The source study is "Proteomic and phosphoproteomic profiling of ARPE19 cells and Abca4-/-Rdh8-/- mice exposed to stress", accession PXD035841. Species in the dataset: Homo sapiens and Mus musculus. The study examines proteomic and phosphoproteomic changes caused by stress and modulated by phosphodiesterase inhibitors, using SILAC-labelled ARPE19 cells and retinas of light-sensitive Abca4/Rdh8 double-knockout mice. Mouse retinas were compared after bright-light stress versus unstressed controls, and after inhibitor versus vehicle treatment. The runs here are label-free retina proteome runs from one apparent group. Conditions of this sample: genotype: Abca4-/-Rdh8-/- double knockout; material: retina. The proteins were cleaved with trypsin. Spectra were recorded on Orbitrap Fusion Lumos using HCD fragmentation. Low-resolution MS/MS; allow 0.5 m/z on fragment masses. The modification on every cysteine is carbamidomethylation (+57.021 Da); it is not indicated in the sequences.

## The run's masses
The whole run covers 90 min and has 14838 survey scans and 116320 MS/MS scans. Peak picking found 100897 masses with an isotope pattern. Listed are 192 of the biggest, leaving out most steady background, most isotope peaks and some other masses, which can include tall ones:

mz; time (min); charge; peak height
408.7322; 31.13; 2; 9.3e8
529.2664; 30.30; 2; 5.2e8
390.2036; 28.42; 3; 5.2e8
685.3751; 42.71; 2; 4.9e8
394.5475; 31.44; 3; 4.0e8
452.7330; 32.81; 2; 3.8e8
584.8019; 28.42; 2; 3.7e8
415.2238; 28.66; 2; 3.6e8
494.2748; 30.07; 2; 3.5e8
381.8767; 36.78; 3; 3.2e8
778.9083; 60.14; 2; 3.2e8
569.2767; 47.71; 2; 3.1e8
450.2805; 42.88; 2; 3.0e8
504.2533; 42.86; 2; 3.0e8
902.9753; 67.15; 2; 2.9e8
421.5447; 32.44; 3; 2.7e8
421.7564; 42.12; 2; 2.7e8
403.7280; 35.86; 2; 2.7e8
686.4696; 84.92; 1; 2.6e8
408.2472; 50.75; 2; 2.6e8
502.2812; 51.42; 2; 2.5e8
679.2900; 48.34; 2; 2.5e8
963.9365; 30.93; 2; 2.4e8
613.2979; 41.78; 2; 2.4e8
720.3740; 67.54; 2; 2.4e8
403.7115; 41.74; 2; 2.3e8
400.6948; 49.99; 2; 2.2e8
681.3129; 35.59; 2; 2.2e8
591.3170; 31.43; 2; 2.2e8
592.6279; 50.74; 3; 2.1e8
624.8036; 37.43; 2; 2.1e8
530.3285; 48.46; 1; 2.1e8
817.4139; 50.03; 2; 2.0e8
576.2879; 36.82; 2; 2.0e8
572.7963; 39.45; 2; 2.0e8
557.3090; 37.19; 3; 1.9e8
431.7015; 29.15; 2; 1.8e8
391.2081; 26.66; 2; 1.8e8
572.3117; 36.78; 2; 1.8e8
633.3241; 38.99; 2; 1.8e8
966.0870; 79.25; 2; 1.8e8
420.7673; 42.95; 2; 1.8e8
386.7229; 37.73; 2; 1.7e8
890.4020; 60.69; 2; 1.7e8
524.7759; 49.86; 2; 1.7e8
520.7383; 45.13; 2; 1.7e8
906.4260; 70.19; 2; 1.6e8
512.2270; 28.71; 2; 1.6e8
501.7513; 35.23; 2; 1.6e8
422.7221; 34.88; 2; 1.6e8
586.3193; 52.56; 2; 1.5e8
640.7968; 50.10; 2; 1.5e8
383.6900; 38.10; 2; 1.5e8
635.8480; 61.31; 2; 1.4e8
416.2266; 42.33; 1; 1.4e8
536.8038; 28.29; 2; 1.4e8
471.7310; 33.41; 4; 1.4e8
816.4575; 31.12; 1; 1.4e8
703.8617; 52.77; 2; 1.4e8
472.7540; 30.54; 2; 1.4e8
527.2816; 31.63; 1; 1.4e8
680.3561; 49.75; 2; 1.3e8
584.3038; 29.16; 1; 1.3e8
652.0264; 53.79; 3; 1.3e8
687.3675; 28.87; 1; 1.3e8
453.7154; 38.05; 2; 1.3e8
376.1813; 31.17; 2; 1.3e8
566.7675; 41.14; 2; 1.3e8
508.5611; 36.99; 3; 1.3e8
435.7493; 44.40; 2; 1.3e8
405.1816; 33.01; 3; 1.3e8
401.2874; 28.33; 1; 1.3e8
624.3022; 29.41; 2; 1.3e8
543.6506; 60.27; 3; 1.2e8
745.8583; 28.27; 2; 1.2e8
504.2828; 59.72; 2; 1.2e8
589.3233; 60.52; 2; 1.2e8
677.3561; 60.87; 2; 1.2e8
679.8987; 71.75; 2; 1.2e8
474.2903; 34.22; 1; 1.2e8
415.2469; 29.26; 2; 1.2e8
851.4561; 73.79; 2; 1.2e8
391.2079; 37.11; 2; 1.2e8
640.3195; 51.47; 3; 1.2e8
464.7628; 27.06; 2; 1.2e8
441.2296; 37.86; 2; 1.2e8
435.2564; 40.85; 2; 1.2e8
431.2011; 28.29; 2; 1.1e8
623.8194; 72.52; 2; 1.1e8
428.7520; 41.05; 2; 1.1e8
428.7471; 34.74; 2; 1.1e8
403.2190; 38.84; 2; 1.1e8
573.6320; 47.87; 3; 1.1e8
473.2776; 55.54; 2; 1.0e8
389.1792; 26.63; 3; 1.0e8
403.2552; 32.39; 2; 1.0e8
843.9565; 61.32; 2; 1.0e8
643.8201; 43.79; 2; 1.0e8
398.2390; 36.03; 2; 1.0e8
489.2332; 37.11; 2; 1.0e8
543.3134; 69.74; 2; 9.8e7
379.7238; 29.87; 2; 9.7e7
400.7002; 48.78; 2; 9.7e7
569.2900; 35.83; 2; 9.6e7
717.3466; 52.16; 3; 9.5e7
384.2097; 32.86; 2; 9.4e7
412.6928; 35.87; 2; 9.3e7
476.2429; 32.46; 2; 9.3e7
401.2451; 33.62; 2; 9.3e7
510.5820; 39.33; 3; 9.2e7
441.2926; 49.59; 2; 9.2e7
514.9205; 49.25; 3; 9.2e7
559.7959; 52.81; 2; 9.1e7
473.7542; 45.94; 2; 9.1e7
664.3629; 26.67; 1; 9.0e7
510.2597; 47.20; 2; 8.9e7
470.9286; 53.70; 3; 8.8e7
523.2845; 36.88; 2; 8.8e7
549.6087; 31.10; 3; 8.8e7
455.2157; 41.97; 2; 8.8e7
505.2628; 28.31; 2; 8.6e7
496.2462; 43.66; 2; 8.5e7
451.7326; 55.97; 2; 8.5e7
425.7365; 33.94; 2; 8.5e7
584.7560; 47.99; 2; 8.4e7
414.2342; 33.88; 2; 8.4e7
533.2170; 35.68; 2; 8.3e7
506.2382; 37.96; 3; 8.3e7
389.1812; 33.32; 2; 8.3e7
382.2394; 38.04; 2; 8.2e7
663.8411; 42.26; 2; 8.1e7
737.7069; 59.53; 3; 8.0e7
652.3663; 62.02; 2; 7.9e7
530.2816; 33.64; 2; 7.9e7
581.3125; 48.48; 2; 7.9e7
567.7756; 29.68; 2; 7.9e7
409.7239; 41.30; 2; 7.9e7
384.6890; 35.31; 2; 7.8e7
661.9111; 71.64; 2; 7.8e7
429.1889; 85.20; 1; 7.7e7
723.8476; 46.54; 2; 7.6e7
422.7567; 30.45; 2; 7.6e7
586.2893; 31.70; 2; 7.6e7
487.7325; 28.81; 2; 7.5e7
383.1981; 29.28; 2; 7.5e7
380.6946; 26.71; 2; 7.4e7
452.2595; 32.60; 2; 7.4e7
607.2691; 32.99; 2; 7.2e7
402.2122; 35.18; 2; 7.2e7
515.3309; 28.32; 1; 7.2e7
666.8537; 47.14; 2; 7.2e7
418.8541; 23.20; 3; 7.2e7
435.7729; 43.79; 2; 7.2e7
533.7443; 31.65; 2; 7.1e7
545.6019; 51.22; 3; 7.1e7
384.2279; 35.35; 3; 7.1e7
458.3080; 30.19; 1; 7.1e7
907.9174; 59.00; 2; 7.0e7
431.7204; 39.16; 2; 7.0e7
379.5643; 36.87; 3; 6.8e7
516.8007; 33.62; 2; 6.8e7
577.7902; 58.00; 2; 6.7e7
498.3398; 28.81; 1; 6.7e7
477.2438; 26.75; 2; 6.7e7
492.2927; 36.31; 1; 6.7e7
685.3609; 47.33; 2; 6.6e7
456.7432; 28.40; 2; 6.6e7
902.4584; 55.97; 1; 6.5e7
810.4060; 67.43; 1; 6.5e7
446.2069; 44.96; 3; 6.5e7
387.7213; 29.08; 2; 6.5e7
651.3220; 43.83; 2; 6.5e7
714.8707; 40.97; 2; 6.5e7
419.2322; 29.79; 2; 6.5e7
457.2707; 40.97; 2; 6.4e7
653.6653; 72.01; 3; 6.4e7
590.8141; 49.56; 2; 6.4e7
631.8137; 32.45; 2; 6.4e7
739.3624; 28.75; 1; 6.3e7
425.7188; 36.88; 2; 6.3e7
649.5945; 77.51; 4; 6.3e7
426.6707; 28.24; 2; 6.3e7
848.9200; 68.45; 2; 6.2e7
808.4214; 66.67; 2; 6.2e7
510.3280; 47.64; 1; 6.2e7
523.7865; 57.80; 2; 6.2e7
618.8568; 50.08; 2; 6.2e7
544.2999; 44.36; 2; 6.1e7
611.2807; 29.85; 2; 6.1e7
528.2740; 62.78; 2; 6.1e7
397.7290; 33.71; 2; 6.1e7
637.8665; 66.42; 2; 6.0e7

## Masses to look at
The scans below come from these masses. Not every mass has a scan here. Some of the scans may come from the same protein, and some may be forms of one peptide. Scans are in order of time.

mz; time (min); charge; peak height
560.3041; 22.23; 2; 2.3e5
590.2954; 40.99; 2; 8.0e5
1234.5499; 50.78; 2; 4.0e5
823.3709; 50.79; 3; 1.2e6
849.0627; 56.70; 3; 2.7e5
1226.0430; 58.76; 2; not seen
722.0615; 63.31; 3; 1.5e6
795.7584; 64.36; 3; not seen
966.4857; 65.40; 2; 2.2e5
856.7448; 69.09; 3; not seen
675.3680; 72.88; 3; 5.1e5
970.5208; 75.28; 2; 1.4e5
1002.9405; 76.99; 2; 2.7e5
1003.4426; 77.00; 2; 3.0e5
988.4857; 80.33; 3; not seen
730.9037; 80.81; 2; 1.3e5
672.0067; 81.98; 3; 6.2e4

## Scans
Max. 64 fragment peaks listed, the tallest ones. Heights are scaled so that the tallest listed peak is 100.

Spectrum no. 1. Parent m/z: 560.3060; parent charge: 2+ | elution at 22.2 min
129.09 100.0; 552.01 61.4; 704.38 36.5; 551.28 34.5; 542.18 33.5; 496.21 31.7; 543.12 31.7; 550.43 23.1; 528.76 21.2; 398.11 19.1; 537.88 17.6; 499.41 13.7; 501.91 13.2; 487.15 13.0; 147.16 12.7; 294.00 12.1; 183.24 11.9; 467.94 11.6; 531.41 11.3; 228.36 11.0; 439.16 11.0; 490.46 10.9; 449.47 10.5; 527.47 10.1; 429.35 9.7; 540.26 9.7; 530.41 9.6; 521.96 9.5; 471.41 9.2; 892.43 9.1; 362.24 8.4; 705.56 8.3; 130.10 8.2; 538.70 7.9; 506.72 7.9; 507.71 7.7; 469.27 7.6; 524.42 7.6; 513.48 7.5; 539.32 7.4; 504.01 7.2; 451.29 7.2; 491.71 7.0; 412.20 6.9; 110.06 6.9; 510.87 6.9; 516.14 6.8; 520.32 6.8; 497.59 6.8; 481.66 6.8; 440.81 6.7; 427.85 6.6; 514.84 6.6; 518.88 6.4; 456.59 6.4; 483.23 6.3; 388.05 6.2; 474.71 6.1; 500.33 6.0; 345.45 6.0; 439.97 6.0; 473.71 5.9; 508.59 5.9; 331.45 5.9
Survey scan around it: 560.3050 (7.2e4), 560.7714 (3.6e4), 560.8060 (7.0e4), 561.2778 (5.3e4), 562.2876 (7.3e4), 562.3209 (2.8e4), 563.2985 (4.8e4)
Assignments: 129.09 y1-H2O | 147.16 y1 | 228.36 b2 | 362.24 y3 | 449.47 y4 | 496.21 y10^2 | 513.48 b5 | 551.28 precursor-H2O^2 | 704.38 y7 | 705.56 y7 isotope | 892.43 y9
Best match: KVSTPASSSQK
Conf.: almost certain
Could also be: none
Source protein: Vacuolar protein sorting-associated protein 72 homolog (Vps72, Q62481)

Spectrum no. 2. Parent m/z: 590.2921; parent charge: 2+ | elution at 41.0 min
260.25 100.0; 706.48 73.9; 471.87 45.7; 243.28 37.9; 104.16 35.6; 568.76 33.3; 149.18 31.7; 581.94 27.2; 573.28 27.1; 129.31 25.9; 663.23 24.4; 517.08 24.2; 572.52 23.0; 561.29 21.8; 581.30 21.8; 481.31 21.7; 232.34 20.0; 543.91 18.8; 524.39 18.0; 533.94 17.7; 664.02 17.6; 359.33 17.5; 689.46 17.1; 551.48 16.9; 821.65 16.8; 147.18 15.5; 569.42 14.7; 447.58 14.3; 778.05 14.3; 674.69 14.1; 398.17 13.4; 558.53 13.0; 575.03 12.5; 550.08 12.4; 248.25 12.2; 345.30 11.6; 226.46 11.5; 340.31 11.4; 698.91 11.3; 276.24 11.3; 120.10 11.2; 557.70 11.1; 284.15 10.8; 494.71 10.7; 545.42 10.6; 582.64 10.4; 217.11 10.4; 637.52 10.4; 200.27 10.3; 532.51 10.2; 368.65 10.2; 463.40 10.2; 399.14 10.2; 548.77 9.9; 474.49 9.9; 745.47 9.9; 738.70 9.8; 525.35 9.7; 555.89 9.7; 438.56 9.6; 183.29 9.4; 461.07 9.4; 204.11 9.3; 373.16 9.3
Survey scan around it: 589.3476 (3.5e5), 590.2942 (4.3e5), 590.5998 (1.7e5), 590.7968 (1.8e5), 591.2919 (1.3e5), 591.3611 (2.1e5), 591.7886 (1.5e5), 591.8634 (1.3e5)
Assignments: 147.18 y1 | 243.28 b2-NH3 | 260.25 b2 | 359.33 b3 | 461.07 y7^2 | 463.40 y3-H2O | 481.31 y3 | 689.46 y5-NH3 | 706.48 y5 | 821.65 y6
Best match: MQVDPQK[Carbamyl]YK
Conf.: highly likely
Could also be: none
Source protein: Solute carrier family 25 member 3 (Slc25a3, Q8VEM8)

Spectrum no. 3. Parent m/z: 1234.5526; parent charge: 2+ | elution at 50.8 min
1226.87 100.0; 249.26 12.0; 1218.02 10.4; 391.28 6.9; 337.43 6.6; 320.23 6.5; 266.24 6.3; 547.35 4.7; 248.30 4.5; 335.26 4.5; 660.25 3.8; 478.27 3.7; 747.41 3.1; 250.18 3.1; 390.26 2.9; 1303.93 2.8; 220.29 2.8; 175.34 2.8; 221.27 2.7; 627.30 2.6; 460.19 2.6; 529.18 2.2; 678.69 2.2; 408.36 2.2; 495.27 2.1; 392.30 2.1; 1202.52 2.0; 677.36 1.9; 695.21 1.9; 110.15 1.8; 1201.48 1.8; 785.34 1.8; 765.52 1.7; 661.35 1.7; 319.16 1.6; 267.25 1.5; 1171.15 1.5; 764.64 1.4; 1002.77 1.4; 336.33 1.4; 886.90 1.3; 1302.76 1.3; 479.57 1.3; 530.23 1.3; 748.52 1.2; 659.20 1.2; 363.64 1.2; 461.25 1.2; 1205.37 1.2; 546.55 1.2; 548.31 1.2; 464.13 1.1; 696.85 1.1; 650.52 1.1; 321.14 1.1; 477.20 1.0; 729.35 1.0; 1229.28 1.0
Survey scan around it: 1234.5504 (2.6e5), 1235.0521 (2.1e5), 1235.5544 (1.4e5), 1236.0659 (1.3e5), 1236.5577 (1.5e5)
Assignments: 175.34 y1 | 248.30 b2-H2O | 249.26 b2-NH3 | 266.24 b2 | 320.23 b3-NH3 | 335.26 y2 | 337.43 b3 | 390.26 b4-H2O | 391.28 b4-NH3 | 392.30 b4-NH3 isotope | 408.36 b4 | 478.27 b5-NH3 | 495.27 b5 | 627.30 y4
Best match: QHAASSLSVDGLTAEDTGTYECR
Conf.: almost certain
Could also be: none
Source protein: Basigin (Bsg, P18572)

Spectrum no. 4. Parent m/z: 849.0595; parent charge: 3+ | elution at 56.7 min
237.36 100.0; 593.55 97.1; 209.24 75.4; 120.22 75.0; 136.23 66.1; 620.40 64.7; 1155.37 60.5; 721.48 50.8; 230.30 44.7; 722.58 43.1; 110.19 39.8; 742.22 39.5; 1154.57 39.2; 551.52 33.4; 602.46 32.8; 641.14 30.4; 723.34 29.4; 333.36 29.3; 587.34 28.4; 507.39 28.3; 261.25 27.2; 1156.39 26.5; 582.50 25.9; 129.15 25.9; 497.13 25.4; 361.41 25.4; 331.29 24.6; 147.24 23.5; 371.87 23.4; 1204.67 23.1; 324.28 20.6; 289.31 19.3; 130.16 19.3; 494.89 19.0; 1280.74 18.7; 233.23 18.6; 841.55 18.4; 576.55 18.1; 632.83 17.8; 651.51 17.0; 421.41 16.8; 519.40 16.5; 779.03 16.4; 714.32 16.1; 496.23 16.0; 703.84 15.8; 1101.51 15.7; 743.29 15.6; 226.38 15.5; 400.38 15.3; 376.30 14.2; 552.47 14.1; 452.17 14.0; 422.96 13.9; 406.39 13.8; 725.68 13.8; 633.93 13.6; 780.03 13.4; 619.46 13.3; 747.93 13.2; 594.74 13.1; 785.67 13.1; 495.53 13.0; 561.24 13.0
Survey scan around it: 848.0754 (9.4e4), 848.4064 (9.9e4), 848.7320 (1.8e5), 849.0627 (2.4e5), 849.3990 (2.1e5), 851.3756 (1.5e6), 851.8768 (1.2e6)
Assignments: 110.19 immonium H | 120.22 immonium F | 136.23 immonium Y | 147.24 y1 | 209.24 a2 | 237.36 b2 | 333.36 y2 | 361.41 y5^2 | 371.87 b6^2 | 421.41 b7^2 | 494.89 b8^2 | 496.23 y3 | 497.13 y8^2 | 551.52 b9^2 | 561.24 y9^2 | 576.55 y4-NH3 | 582.50 b5 | 593.55 y4 | 594.74 y4 isotope | 641.14 y10^2 | 721.48 y5 | 742.22 b6 | 743.29 b6 isotope | 779.03 y12^2 | 841.55 b7 | 1101.51 b9 | 1154.57 y18^2 | 1280.74 y10
Best match: HVTEDCVFIYCQVGDKPYWK via the M+1 peak
Conf.: highly likely
Could also be: none
Source protein: Thioredoxin domain-containing protein 17 (Txndc17, Q9CQM5)

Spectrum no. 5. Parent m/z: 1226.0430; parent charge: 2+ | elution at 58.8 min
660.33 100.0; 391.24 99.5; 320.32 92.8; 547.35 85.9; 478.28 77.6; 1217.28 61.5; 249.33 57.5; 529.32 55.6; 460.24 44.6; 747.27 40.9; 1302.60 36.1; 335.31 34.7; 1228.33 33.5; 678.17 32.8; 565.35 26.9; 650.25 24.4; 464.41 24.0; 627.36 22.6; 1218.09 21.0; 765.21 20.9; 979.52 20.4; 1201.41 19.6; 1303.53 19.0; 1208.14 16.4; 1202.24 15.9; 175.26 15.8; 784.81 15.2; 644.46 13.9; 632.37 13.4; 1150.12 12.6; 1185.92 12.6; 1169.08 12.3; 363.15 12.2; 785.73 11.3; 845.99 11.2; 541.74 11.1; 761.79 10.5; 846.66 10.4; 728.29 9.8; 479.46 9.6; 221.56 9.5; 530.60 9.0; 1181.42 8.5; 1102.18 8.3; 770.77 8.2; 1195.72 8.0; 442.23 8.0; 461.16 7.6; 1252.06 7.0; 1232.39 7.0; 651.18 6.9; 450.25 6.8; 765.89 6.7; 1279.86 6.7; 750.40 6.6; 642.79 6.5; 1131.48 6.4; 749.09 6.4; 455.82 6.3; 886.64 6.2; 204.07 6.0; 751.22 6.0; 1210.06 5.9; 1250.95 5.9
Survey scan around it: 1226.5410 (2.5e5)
Relative to scan 3, this peptide measures about 17.02 Da lighter. Shared peaks include that scan's y1, y2 and y4. Moved by the same mass: scan 3's b2 to 249.33, b3 to 320.32, b4 to 391.24, b5 to 478.28.
Assignments: 175.26 y1 | 249.33 b2 | 320.32 b3 | 335.31 y2 | 363.15 a4 | 391.24 b4 | 450.25 a5 | 460.24 b5-H2O | 464.41 y3 | 478.28 b5 | 479.46 b5 isotope | 547.35 b6-H2O | 565.35 b6 | 627.36 y4 | 642.79 y11-H2O^2 | 660.33 b7-H2O | 678.17 b7 | 728.29 y5 | 747.27 b8-H2O | 765.21 b8 | 846.66 b9-H2O | 886.64 y7 | 979.52 b10 | 1102.18 y21^2 | 1131.48 b12-H2O | 1201.41 y10 | 1202.24 y10 isotope | 1217.28 precursor-H2O^2 | 1302.60 y11 | 1303.53 y11 isotope
Best match: [Gln->pyro-Glu]-QHAASSLSVDGLTAEDTGTYECR
Conf.: almost certain
Could also be: none
Source protein: Basigin (Bsg, P18572)

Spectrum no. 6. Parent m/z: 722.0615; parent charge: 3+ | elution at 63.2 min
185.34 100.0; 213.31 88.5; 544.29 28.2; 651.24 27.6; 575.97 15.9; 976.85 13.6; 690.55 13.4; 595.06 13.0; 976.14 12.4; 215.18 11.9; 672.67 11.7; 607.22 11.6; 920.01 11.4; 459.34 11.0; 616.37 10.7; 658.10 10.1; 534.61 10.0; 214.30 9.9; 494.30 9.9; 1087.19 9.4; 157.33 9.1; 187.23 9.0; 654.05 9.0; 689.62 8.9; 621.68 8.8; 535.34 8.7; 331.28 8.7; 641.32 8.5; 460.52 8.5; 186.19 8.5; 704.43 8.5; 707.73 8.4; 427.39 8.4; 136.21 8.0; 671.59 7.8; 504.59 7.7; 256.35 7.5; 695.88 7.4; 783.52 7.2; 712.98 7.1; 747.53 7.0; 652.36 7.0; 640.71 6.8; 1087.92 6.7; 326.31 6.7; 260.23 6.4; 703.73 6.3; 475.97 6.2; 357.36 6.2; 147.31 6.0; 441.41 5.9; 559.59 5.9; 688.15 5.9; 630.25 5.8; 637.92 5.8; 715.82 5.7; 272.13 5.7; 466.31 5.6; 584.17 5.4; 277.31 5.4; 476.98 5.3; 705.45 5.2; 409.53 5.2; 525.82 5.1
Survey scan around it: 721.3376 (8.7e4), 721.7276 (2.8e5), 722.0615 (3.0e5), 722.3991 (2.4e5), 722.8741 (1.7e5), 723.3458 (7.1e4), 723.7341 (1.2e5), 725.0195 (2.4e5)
Assignments: 185.34 a2 | 213.31 b2 | 260.23 y2 | 326.31 b3 | 331.28 y3 | 427.39 b4 | 459.34 y4 | 466.31 b5-H2O | 575.97 b11^2 or y10^2 | 651.24 y18^3 | 671.59 y6 | 715.82 precursor-H2O^3 | 976.14 y18^2
Best match: IVITGDADIDHDQVLVQAIK via the M+1 peak
Conf.: highly likely
Could also be: none
Source protein: Protein 4.1 (Epb41, P48193)

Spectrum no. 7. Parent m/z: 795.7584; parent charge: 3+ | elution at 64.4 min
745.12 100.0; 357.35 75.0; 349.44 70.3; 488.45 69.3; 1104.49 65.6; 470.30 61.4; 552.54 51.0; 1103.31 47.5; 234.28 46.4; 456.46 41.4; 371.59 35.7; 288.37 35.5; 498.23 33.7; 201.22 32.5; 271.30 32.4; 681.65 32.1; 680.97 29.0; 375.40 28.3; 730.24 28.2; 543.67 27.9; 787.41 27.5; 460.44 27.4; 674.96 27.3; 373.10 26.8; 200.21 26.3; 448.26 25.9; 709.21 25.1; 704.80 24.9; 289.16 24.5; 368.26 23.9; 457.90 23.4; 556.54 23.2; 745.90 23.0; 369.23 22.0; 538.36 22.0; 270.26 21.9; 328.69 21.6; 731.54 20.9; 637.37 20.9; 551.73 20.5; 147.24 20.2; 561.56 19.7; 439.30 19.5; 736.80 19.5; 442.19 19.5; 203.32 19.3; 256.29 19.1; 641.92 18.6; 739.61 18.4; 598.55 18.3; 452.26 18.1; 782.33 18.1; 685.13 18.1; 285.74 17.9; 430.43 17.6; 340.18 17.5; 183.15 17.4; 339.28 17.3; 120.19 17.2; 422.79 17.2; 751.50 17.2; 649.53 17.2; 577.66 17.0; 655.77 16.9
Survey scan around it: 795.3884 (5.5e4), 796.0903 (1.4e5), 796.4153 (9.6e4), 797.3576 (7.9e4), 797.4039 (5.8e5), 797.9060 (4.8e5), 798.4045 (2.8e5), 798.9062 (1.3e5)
Assignments: 147.24 y1 | 183.15 b2-NH3 | 200.21 b2 | 234.28 y2 | 271.30 b3 | 349.44 y3 | 430.43 y4-H2O | 439.30 b5-H2O | 448.26 y4 | 538.36 b6-H2O | 556.54 b6 | 745.12 y14^2 | 751.50 b8-NH3 | 787.41 y7-NH3
Best match: AQASVVVLEPGTIQTSVQEVN[Deamidated]SK
Conf.: highly likely
Could also be: none
Source protein: Basigin (Bsg, P18572)

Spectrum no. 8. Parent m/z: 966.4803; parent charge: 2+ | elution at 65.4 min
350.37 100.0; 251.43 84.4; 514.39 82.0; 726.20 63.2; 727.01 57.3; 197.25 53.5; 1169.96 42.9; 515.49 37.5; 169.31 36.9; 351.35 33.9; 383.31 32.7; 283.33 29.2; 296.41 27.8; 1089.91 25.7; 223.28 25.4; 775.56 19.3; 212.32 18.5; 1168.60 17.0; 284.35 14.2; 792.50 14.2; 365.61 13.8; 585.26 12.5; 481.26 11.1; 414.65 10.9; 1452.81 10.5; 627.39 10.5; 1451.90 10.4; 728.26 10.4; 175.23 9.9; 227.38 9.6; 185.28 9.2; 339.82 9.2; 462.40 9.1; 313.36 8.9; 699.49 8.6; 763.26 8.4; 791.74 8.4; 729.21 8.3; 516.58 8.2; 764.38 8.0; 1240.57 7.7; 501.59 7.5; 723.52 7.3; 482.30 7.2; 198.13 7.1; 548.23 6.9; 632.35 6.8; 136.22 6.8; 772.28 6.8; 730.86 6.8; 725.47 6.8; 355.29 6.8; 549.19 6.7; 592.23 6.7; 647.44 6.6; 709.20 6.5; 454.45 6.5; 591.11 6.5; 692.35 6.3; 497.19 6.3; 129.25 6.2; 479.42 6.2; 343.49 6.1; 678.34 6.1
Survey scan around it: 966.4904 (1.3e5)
Assignments: 136.22 immonium Y | 175.23 y1 | 223.28 a2 | 251.43 b2 | 350.37 b3 | 351.35 b3 isotope | 481.26 b4 | 514.39 y4 | 515.49 y4 isotope | 585.26 y10^2 | 627.39 y5 | 692.35 b6 | 726.20 y13^2 | 728.26 y6 | 763.26 b7 | 791.74 y14^2 | 1168.60 y10
Best match: SYVMPNAPVDETIPLER via the M+1 peak
Conf.: less likely
Could also be: SYVMPN[Deamidated]APVDETIPLER (less likely)
Source protein: Endonuclease G, mitochondrial (Endog, O08600), if the peptide is right

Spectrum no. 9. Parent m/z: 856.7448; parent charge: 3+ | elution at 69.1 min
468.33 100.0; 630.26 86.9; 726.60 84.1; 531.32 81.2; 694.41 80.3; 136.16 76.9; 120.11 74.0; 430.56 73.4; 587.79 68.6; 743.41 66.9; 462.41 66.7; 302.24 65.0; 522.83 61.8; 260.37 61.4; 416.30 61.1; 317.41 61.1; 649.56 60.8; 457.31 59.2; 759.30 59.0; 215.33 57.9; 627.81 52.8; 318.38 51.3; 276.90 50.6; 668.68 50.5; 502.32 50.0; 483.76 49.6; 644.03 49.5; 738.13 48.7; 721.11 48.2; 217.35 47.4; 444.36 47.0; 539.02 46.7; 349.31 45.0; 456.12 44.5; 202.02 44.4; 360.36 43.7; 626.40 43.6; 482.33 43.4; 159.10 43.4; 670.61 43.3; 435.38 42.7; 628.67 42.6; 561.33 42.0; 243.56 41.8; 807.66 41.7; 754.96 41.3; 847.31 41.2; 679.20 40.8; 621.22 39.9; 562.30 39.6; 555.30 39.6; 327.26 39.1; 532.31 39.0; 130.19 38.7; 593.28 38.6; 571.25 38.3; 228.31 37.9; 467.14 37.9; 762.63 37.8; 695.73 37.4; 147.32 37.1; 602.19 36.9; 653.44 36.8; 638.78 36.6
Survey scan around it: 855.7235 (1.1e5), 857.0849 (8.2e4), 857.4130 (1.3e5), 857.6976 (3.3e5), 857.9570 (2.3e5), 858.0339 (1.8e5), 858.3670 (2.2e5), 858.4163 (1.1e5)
Assignments: none
Best match: none found

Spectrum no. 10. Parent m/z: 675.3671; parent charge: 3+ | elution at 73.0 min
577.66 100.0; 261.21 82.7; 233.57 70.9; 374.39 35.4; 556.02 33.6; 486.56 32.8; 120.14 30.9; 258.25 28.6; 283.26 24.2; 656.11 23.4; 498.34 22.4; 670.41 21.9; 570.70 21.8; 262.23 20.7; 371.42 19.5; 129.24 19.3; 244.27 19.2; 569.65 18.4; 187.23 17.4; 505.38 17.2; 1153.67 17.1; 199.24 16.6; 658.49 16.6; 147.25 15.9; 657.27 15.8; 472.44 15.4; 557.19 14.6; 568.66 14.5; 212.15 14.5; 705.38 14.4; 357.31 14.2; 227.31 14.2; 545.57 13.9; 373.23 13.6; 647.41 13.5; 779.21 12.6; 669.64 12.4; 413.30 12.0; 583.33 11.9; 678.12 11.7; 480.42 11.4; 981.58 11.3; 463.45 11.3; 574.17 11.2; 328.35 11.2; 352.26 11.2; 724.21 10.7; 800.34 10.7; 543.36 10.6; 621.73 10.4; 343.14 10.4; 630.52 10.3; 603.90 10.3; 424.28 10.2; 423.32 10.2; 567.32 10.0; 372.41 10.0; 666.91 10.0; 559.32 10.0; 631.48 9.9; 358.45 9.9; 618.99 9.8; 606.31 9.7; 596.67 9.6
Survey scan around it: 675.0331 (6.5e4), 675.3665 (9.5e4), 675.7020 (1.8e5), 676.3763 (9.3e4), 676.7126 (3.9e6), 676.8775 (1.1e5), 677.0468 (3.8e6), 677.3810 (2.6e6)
Assignments: 120.14 immonium F | 129.24 y1-H2O | 147.25 y1 | 261.21 b2 | 374.39 b3 | 423.32 y3 | 567.32 b5-H2O | 577.66 y9^2 | 1153.67 y9
Best match: FLIPNASQPESK[Carbamyl]VFYLK
Conf.: highly likely
Could also be: none
Source protein: 14-3-3 protein zeta/delta (Ywhaz, P63101)

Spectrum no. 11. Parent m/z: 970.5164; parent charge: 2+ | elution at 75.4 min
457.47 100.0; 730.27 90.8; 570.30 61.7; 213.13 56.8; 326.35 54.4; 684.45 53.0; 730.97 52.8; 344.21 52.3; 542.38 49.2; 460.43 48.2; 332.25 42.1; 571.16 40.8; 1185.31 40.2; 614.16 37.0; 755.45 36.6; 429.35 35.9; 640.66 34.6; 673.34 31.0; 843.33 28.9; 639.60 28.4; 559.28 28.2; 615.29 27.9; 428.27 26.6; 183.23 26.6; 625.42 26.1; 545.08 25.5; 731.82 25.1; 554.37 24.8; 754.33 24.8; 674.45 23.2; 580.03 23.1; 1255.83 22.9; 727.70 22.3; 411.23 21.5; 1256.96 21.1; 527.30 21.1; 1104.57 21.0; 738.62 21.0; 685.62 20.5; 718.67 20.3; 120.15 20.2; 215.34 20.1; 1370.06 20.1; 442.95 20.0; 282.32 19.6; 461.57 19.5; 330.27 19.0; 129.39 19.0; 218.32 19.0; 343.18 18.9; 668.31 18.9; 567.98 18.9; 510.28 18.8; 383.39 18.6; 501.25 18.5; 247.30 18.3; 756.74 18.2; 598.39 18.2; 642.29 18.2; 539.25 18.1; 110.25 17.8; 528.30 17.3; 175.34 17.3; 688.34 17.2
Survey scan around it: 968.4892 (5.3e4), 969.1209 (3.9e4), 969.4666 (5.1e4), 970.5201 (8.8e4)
Assignments: 183.23 a2 | 218.32 y2 | 326.35 b3 | 332.25 y3 | 429.35 a4 | 457.47 b4 | 460.43 y4 | 461.57 y4 isotope | 542.38 a5 or y5-NH3 | 559.28 y5 | 570.30 b5 | 673.34 y6 | 684.45 b6 | 730.27 y7 | 755.45 b7 | 843.33 y8 | 1255.83 y12 | 1256.96 y12 isotope
Best match: LPDMLNAEIVLGNVQNAK via the M+1 peak
Conf.: more likely than not
Could also be: LPDMLN[Deamidated]AEIVLGNVQNAK (less likely)
Source protein: U5 small nuclear ribonucleoprotein 200 kDa helicase (Snrnp200, Q6P4T2)

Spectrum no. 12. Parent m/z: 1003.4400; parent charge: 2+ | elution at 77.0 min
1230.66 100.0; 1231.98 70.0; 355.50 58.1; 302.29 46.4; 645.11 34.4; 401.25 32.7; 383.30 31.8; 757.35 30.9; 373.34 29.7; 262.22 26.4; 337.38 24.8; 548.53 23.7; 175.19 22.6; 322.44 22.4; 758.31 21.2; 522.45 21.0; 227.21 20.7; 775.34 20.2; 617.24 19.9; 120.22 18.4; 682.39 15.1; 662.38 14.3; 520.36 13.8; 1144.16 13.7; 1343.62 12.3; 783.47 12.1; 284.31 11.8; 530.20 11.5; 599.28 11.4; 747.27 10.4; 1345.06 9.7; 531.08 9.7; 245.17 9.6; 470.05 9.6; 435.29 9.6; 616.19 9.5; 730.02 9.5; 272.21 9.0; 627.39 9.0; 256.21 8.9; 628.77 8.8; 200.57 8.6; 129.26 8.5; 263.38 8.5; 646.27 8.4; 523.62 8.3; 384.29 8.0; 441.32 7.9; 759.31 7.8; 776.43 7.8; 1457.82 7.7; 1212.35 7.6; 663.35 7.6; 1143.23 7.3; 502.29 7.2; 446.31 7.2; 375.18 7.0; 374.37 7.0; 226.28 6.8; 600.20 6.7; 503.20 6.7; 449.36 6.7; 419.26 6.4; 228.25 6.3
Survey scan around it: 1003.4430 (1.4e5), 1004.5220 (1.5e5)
Assignments: 120.22 immonium F | 175.19 y1 | 227.21 b2-H2O | 245.17 b2 | 284.31 b3-H2O | 302.29 b3 | 322.44 y2 | 373.34 a4 | 383.30 b4-H2O | 384.29 b4-H2O isotope | 401.25 b4 | 435.29 y3 | 520.36 a5 | 522.45 y4 | 523.62 y4 isotope | 530.20 b5-H2O | 548.53 b5 | 616.19 y10^2 | 662.38 b6 | 663.35 b6 isotope | 682.39 y5 | 757.35 b7-H2O | 775.34 b7 | 776.43 b7 isotope | 783.47 y6 | 1230.66 y10 | 1343.62 y11 | 1457.82 y12
Best match: EDGVFNISMDNTCSLFR via the M+1 peak
Conf.: more likely than not
Could also be: EDGVFN[Deamidated]ISMDNTCSLFR (less likely)
Source protein: GMP synthase [glutamine-hydrolyzing] (Gmps, Q3THK7)

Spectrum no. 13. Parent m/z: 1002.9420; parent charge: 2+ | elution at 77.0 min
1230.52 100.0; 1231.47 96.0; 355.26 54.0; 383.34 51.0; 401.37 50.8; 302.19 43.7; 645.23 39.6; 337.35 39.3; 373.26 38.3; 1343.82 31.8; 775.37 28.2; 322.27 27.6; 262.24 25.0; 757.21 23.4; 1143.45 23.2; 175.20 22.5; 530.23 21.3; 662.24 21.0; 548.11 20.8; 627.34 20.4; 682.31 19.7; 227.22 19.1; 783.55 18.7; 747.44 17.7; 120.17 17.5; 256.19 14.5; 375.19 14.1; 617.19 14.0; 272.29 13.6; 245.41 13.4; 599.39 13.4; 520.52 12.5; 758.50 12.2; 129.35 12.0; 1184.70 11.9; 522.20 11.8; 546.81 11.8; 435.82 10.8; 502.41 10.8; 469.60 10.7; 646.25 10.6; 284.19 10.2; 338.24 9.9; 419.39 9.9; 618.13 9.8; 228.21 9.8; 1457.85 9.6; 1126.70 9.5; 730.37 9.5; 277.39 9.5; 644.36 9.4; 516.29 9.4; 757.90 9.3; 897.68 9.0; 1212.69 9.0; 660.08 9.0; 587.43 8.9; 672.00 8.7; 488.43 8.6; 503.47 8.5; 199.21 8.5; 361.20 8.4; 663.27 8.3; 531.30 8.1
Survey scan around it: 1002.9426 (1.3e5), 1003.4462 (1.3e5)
Assignments: 120.17 immonium F | 175.20 y1 | 227.22 b2-H2O | 284.19 b3-H2O | 302.19 b3 | 322.27 y2 | 373.26 a4 | 383.34 b4-H2O | 401.37 b4 | 522.20 y4 | 530.23 b5-H2O | 531.30 b5-H2O isotope | 548.11 b5 | 644.36 b6-H2O | 645.23 b6-NH3 | 646.25 b6-NH3 isotope | 662.24 b6 | 663.27 b6 isotope | 682.31 y5 | 747.44 a7 | 758.50 b7-NH3 | 775.37 b7 | 783.55 y6 | 897.68 y7 | 1143.45 y9 | 1230.52 y10 | 1231.47 y10 isotope | 1343.82 y11 | 1457.85 y12
Best match: EDGVFNISMDNTCSLFR
Conf.: almost certain
Could also be: none
Source protein: GMP synthase [glutamine-hydrolyzing] (Gmps, Q3THK7)

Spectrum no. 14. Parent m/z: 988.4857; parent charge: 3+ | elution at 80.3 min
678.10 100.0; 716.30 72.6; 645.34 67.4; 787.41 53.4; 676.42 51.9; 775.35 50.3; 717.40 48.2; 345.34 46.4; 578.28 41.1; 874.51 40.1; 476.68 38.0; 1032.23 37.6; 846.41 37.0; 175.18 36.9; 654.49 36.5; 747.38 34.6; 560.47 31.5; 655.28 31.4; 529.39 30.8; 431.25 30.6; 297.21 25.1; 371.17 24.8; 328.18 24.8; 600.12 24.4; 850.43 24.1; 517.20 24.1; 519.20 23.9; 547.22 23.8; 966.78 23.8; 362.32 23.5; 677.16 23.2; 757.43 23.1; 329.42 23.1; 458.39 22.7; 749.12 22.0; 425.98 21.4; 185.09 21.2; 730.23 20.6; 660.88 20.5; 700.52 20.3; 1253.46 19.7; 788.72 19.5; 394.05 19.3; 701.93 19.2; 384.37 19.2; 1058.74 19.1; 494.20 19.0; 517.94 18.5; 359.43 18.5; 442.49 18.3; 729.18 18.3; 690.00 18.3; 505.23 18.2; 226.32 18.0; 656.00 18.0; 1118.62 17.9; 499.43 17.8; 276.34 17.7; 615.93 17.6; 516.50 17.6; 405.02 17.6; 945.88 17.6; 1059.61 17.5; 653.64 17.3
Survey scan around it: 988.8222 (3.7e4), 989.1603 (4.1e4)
Assignments: 175.18 y1 | 328.18 y3-NH3 | 345.34 y3 | 517.20 y5 | 547.22 b6 | 645.34 y6 | 676.42 b7 | 678.10 y14^2 | 716.30 y7 | 747.38 a8 | 757.43 b8-H2O | 775.35 b8 | 787.41 y8 | 846.41 b9 | 874.51 y9 | 966.78 y19^2 | 1058.74 y11
Best match: AGFEAAEVAWPYTESPQALASAAQTAGLR
Conf.: almost certain
Could also be: none
Source protein: Hydroxypyruvate isomerase (putative) (Hyi, Z4YKI7)

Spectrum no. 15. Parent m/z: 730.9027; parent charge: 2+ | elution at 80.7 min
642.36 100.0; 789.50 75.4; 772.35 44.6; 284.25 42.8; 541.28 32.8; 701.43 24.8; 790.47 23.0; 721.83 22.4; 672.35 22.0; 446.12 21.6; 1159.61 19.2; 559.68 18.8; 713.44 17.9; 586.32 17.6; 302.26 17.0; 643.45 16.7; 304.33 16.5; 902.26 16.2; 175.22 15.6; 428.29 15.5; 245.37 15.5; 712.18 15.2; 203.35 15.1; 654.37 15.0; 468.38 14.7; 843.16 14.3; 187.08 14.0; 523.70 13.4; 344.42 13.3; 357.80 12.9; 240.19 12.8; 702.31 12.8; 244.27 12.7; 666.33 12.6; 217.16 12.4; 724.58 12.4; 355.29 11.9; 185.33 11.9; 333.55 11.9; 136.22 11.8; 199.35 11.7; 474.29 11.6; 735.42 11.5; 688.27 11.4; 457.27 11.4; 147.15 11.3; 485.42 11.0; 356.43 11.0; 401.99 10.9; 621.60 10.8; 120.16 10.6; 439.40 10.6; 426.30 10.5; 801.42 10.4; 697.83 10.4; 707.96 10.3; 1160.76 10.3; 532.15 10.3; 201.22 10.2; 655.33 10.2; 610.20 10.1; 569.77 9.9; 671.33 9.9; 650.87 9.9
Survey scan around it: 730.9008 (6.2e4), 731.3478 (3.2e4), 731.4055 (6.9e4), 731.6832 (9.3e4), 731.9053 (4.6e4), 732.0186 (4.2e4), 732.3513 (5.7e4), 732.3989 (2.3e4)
Assignments: 120.16 immonium F | 147.15 y1 | 187.08 y2-NH3 | 284.25 b3-H2O | 302.26 b3 | 428.29 b5-H2O or y4-H2O | 446.12 b5 or y4 | 541.28 b6-H2O | 642.36 y6 | 643.45 y6 isotope | 654.37 b7-H2O | 672.35 b7 | 721.83 precursor-H2O^2 | 772.35 y7-NH3 | 789.50 y7 | 790.47 y7 isotope | 801.42 b8-H2O | 1159.61 y11 | 1160.76 y11 isotope
Best match: DSVGSLLFPVIEGK
Conf.: almost certain
Could also be: none
Source protein: Phosphatidylinositol glycan anchor biosynthesis, class G (Pigg, D3Z3Y1)

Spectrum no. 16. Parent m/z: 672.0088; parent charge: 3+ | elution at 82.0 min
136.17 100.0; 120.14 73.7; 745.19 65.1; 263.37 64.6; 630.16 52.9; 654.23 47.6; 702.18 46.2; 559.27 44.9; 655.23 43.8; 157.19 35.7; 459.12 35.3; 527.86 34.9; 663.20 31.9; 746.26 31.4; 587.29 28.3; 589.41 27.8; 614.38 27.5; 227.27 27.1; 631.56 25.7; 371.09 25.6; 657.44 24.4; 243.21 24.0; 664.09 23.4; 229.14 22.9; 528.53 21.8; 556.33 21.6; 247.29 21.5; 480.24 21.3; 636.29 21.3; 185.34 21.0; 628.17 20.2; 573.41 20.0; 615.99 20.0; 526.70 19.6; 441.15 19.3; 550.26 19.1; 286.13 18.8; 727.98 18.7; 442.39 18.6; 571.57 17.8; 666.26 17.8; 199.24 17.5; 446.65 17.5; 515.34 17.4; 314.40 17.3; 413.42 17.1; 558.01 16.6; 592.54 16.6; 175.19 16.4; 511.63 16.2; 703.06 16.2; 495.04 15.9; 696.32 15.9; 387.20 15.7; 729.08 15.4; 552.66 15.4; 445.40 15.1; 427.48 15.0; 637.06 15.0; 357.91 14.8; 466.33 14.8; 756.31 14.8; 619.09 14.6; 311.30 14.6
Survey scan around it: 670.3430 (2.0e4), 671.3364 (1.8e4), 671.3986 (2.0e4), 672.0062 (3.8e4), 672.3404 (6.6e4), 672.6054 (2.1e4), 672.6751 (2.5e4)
Assignments: 441.15 y3-H2O | 459.12 y3 | 480.24 b8^2 | 527.86 y8^2 | 592.54 y9^2 | 630.16 y5 | 702.18 b6 | 703.06 b6 isotope | 745.19 y6 | 746.26 y6 isotope
Best match: ALEQFLQEYFDGNLK[Carbamyl]R
Conf.: highly likely
Could also be: none
Source protein: Protein disulfide-isomerase A3 (Pdia3, P27773)

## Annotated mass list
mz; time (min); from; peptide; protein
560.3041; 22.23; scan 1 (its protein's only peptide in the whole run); KVSTPASSSQK; Vps72 (rests on one peptide)
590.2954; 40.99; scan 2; MQVDPQK[Carbamyl]YK; Slc25a3
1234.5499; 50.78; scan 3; QHAASSLSVDGLTAEDTGTYECR; Bsg
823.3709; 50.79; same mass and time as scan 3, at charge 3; QHAASSLSVDGLTAEDTGTYECR; Bsg
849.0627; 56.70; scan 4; HVTEDCVFIYCQVGDKPYWK via the M+1 peak; Txndc17
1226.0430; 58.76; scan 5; [Gln->pyro-Glu]-QHAASSLSVDGLTAEDTGTYECR; Bsg
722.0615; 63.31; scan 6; IVITGDADIDHDQVLVQAIK via the M+1 peak; Epb41
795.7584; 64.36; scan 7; AQASVVVLEPGTIQTSVQEVN[Deamidated]SK; Bsg
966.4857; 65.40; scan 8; SYVMPNAPVDETIPLER via the M+1 peak (only a guess); Endog, if the peptide is right
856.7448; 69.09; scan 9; unassigned; -
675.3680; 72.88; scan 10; FLIPNASQPESK[Carbamyl]VFYLK; Ywhaz
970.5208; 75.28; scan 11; LPDMLNAEIVLGNVQNAK via the M+1 peak (modification uncertain); Snrnp200
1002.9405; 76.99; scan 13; EDGVFNISMDNTCSLFR; Gmps
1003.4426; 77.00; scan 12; EDGVFNISMDNTCSLFR via the M+1 peak (uncertain); Gmps
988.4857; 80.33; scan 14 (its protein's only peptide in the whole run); AGFEAAEVAWPYTESPQALASAAQTAGLR; Hyi (rests on one peptide)
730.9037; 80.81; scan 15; DSVGSLLFPVIEGK; Pigg
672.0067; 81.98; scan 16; ALEQFLQEYFDGNLK[Carbamyl]R; Pdia3

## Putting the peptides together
- Scans 3, 5 and 7: 2 peptides of Basigin (Bsg, P18572). These scans cover residues 87-109 and 130-152 of its 389 residues.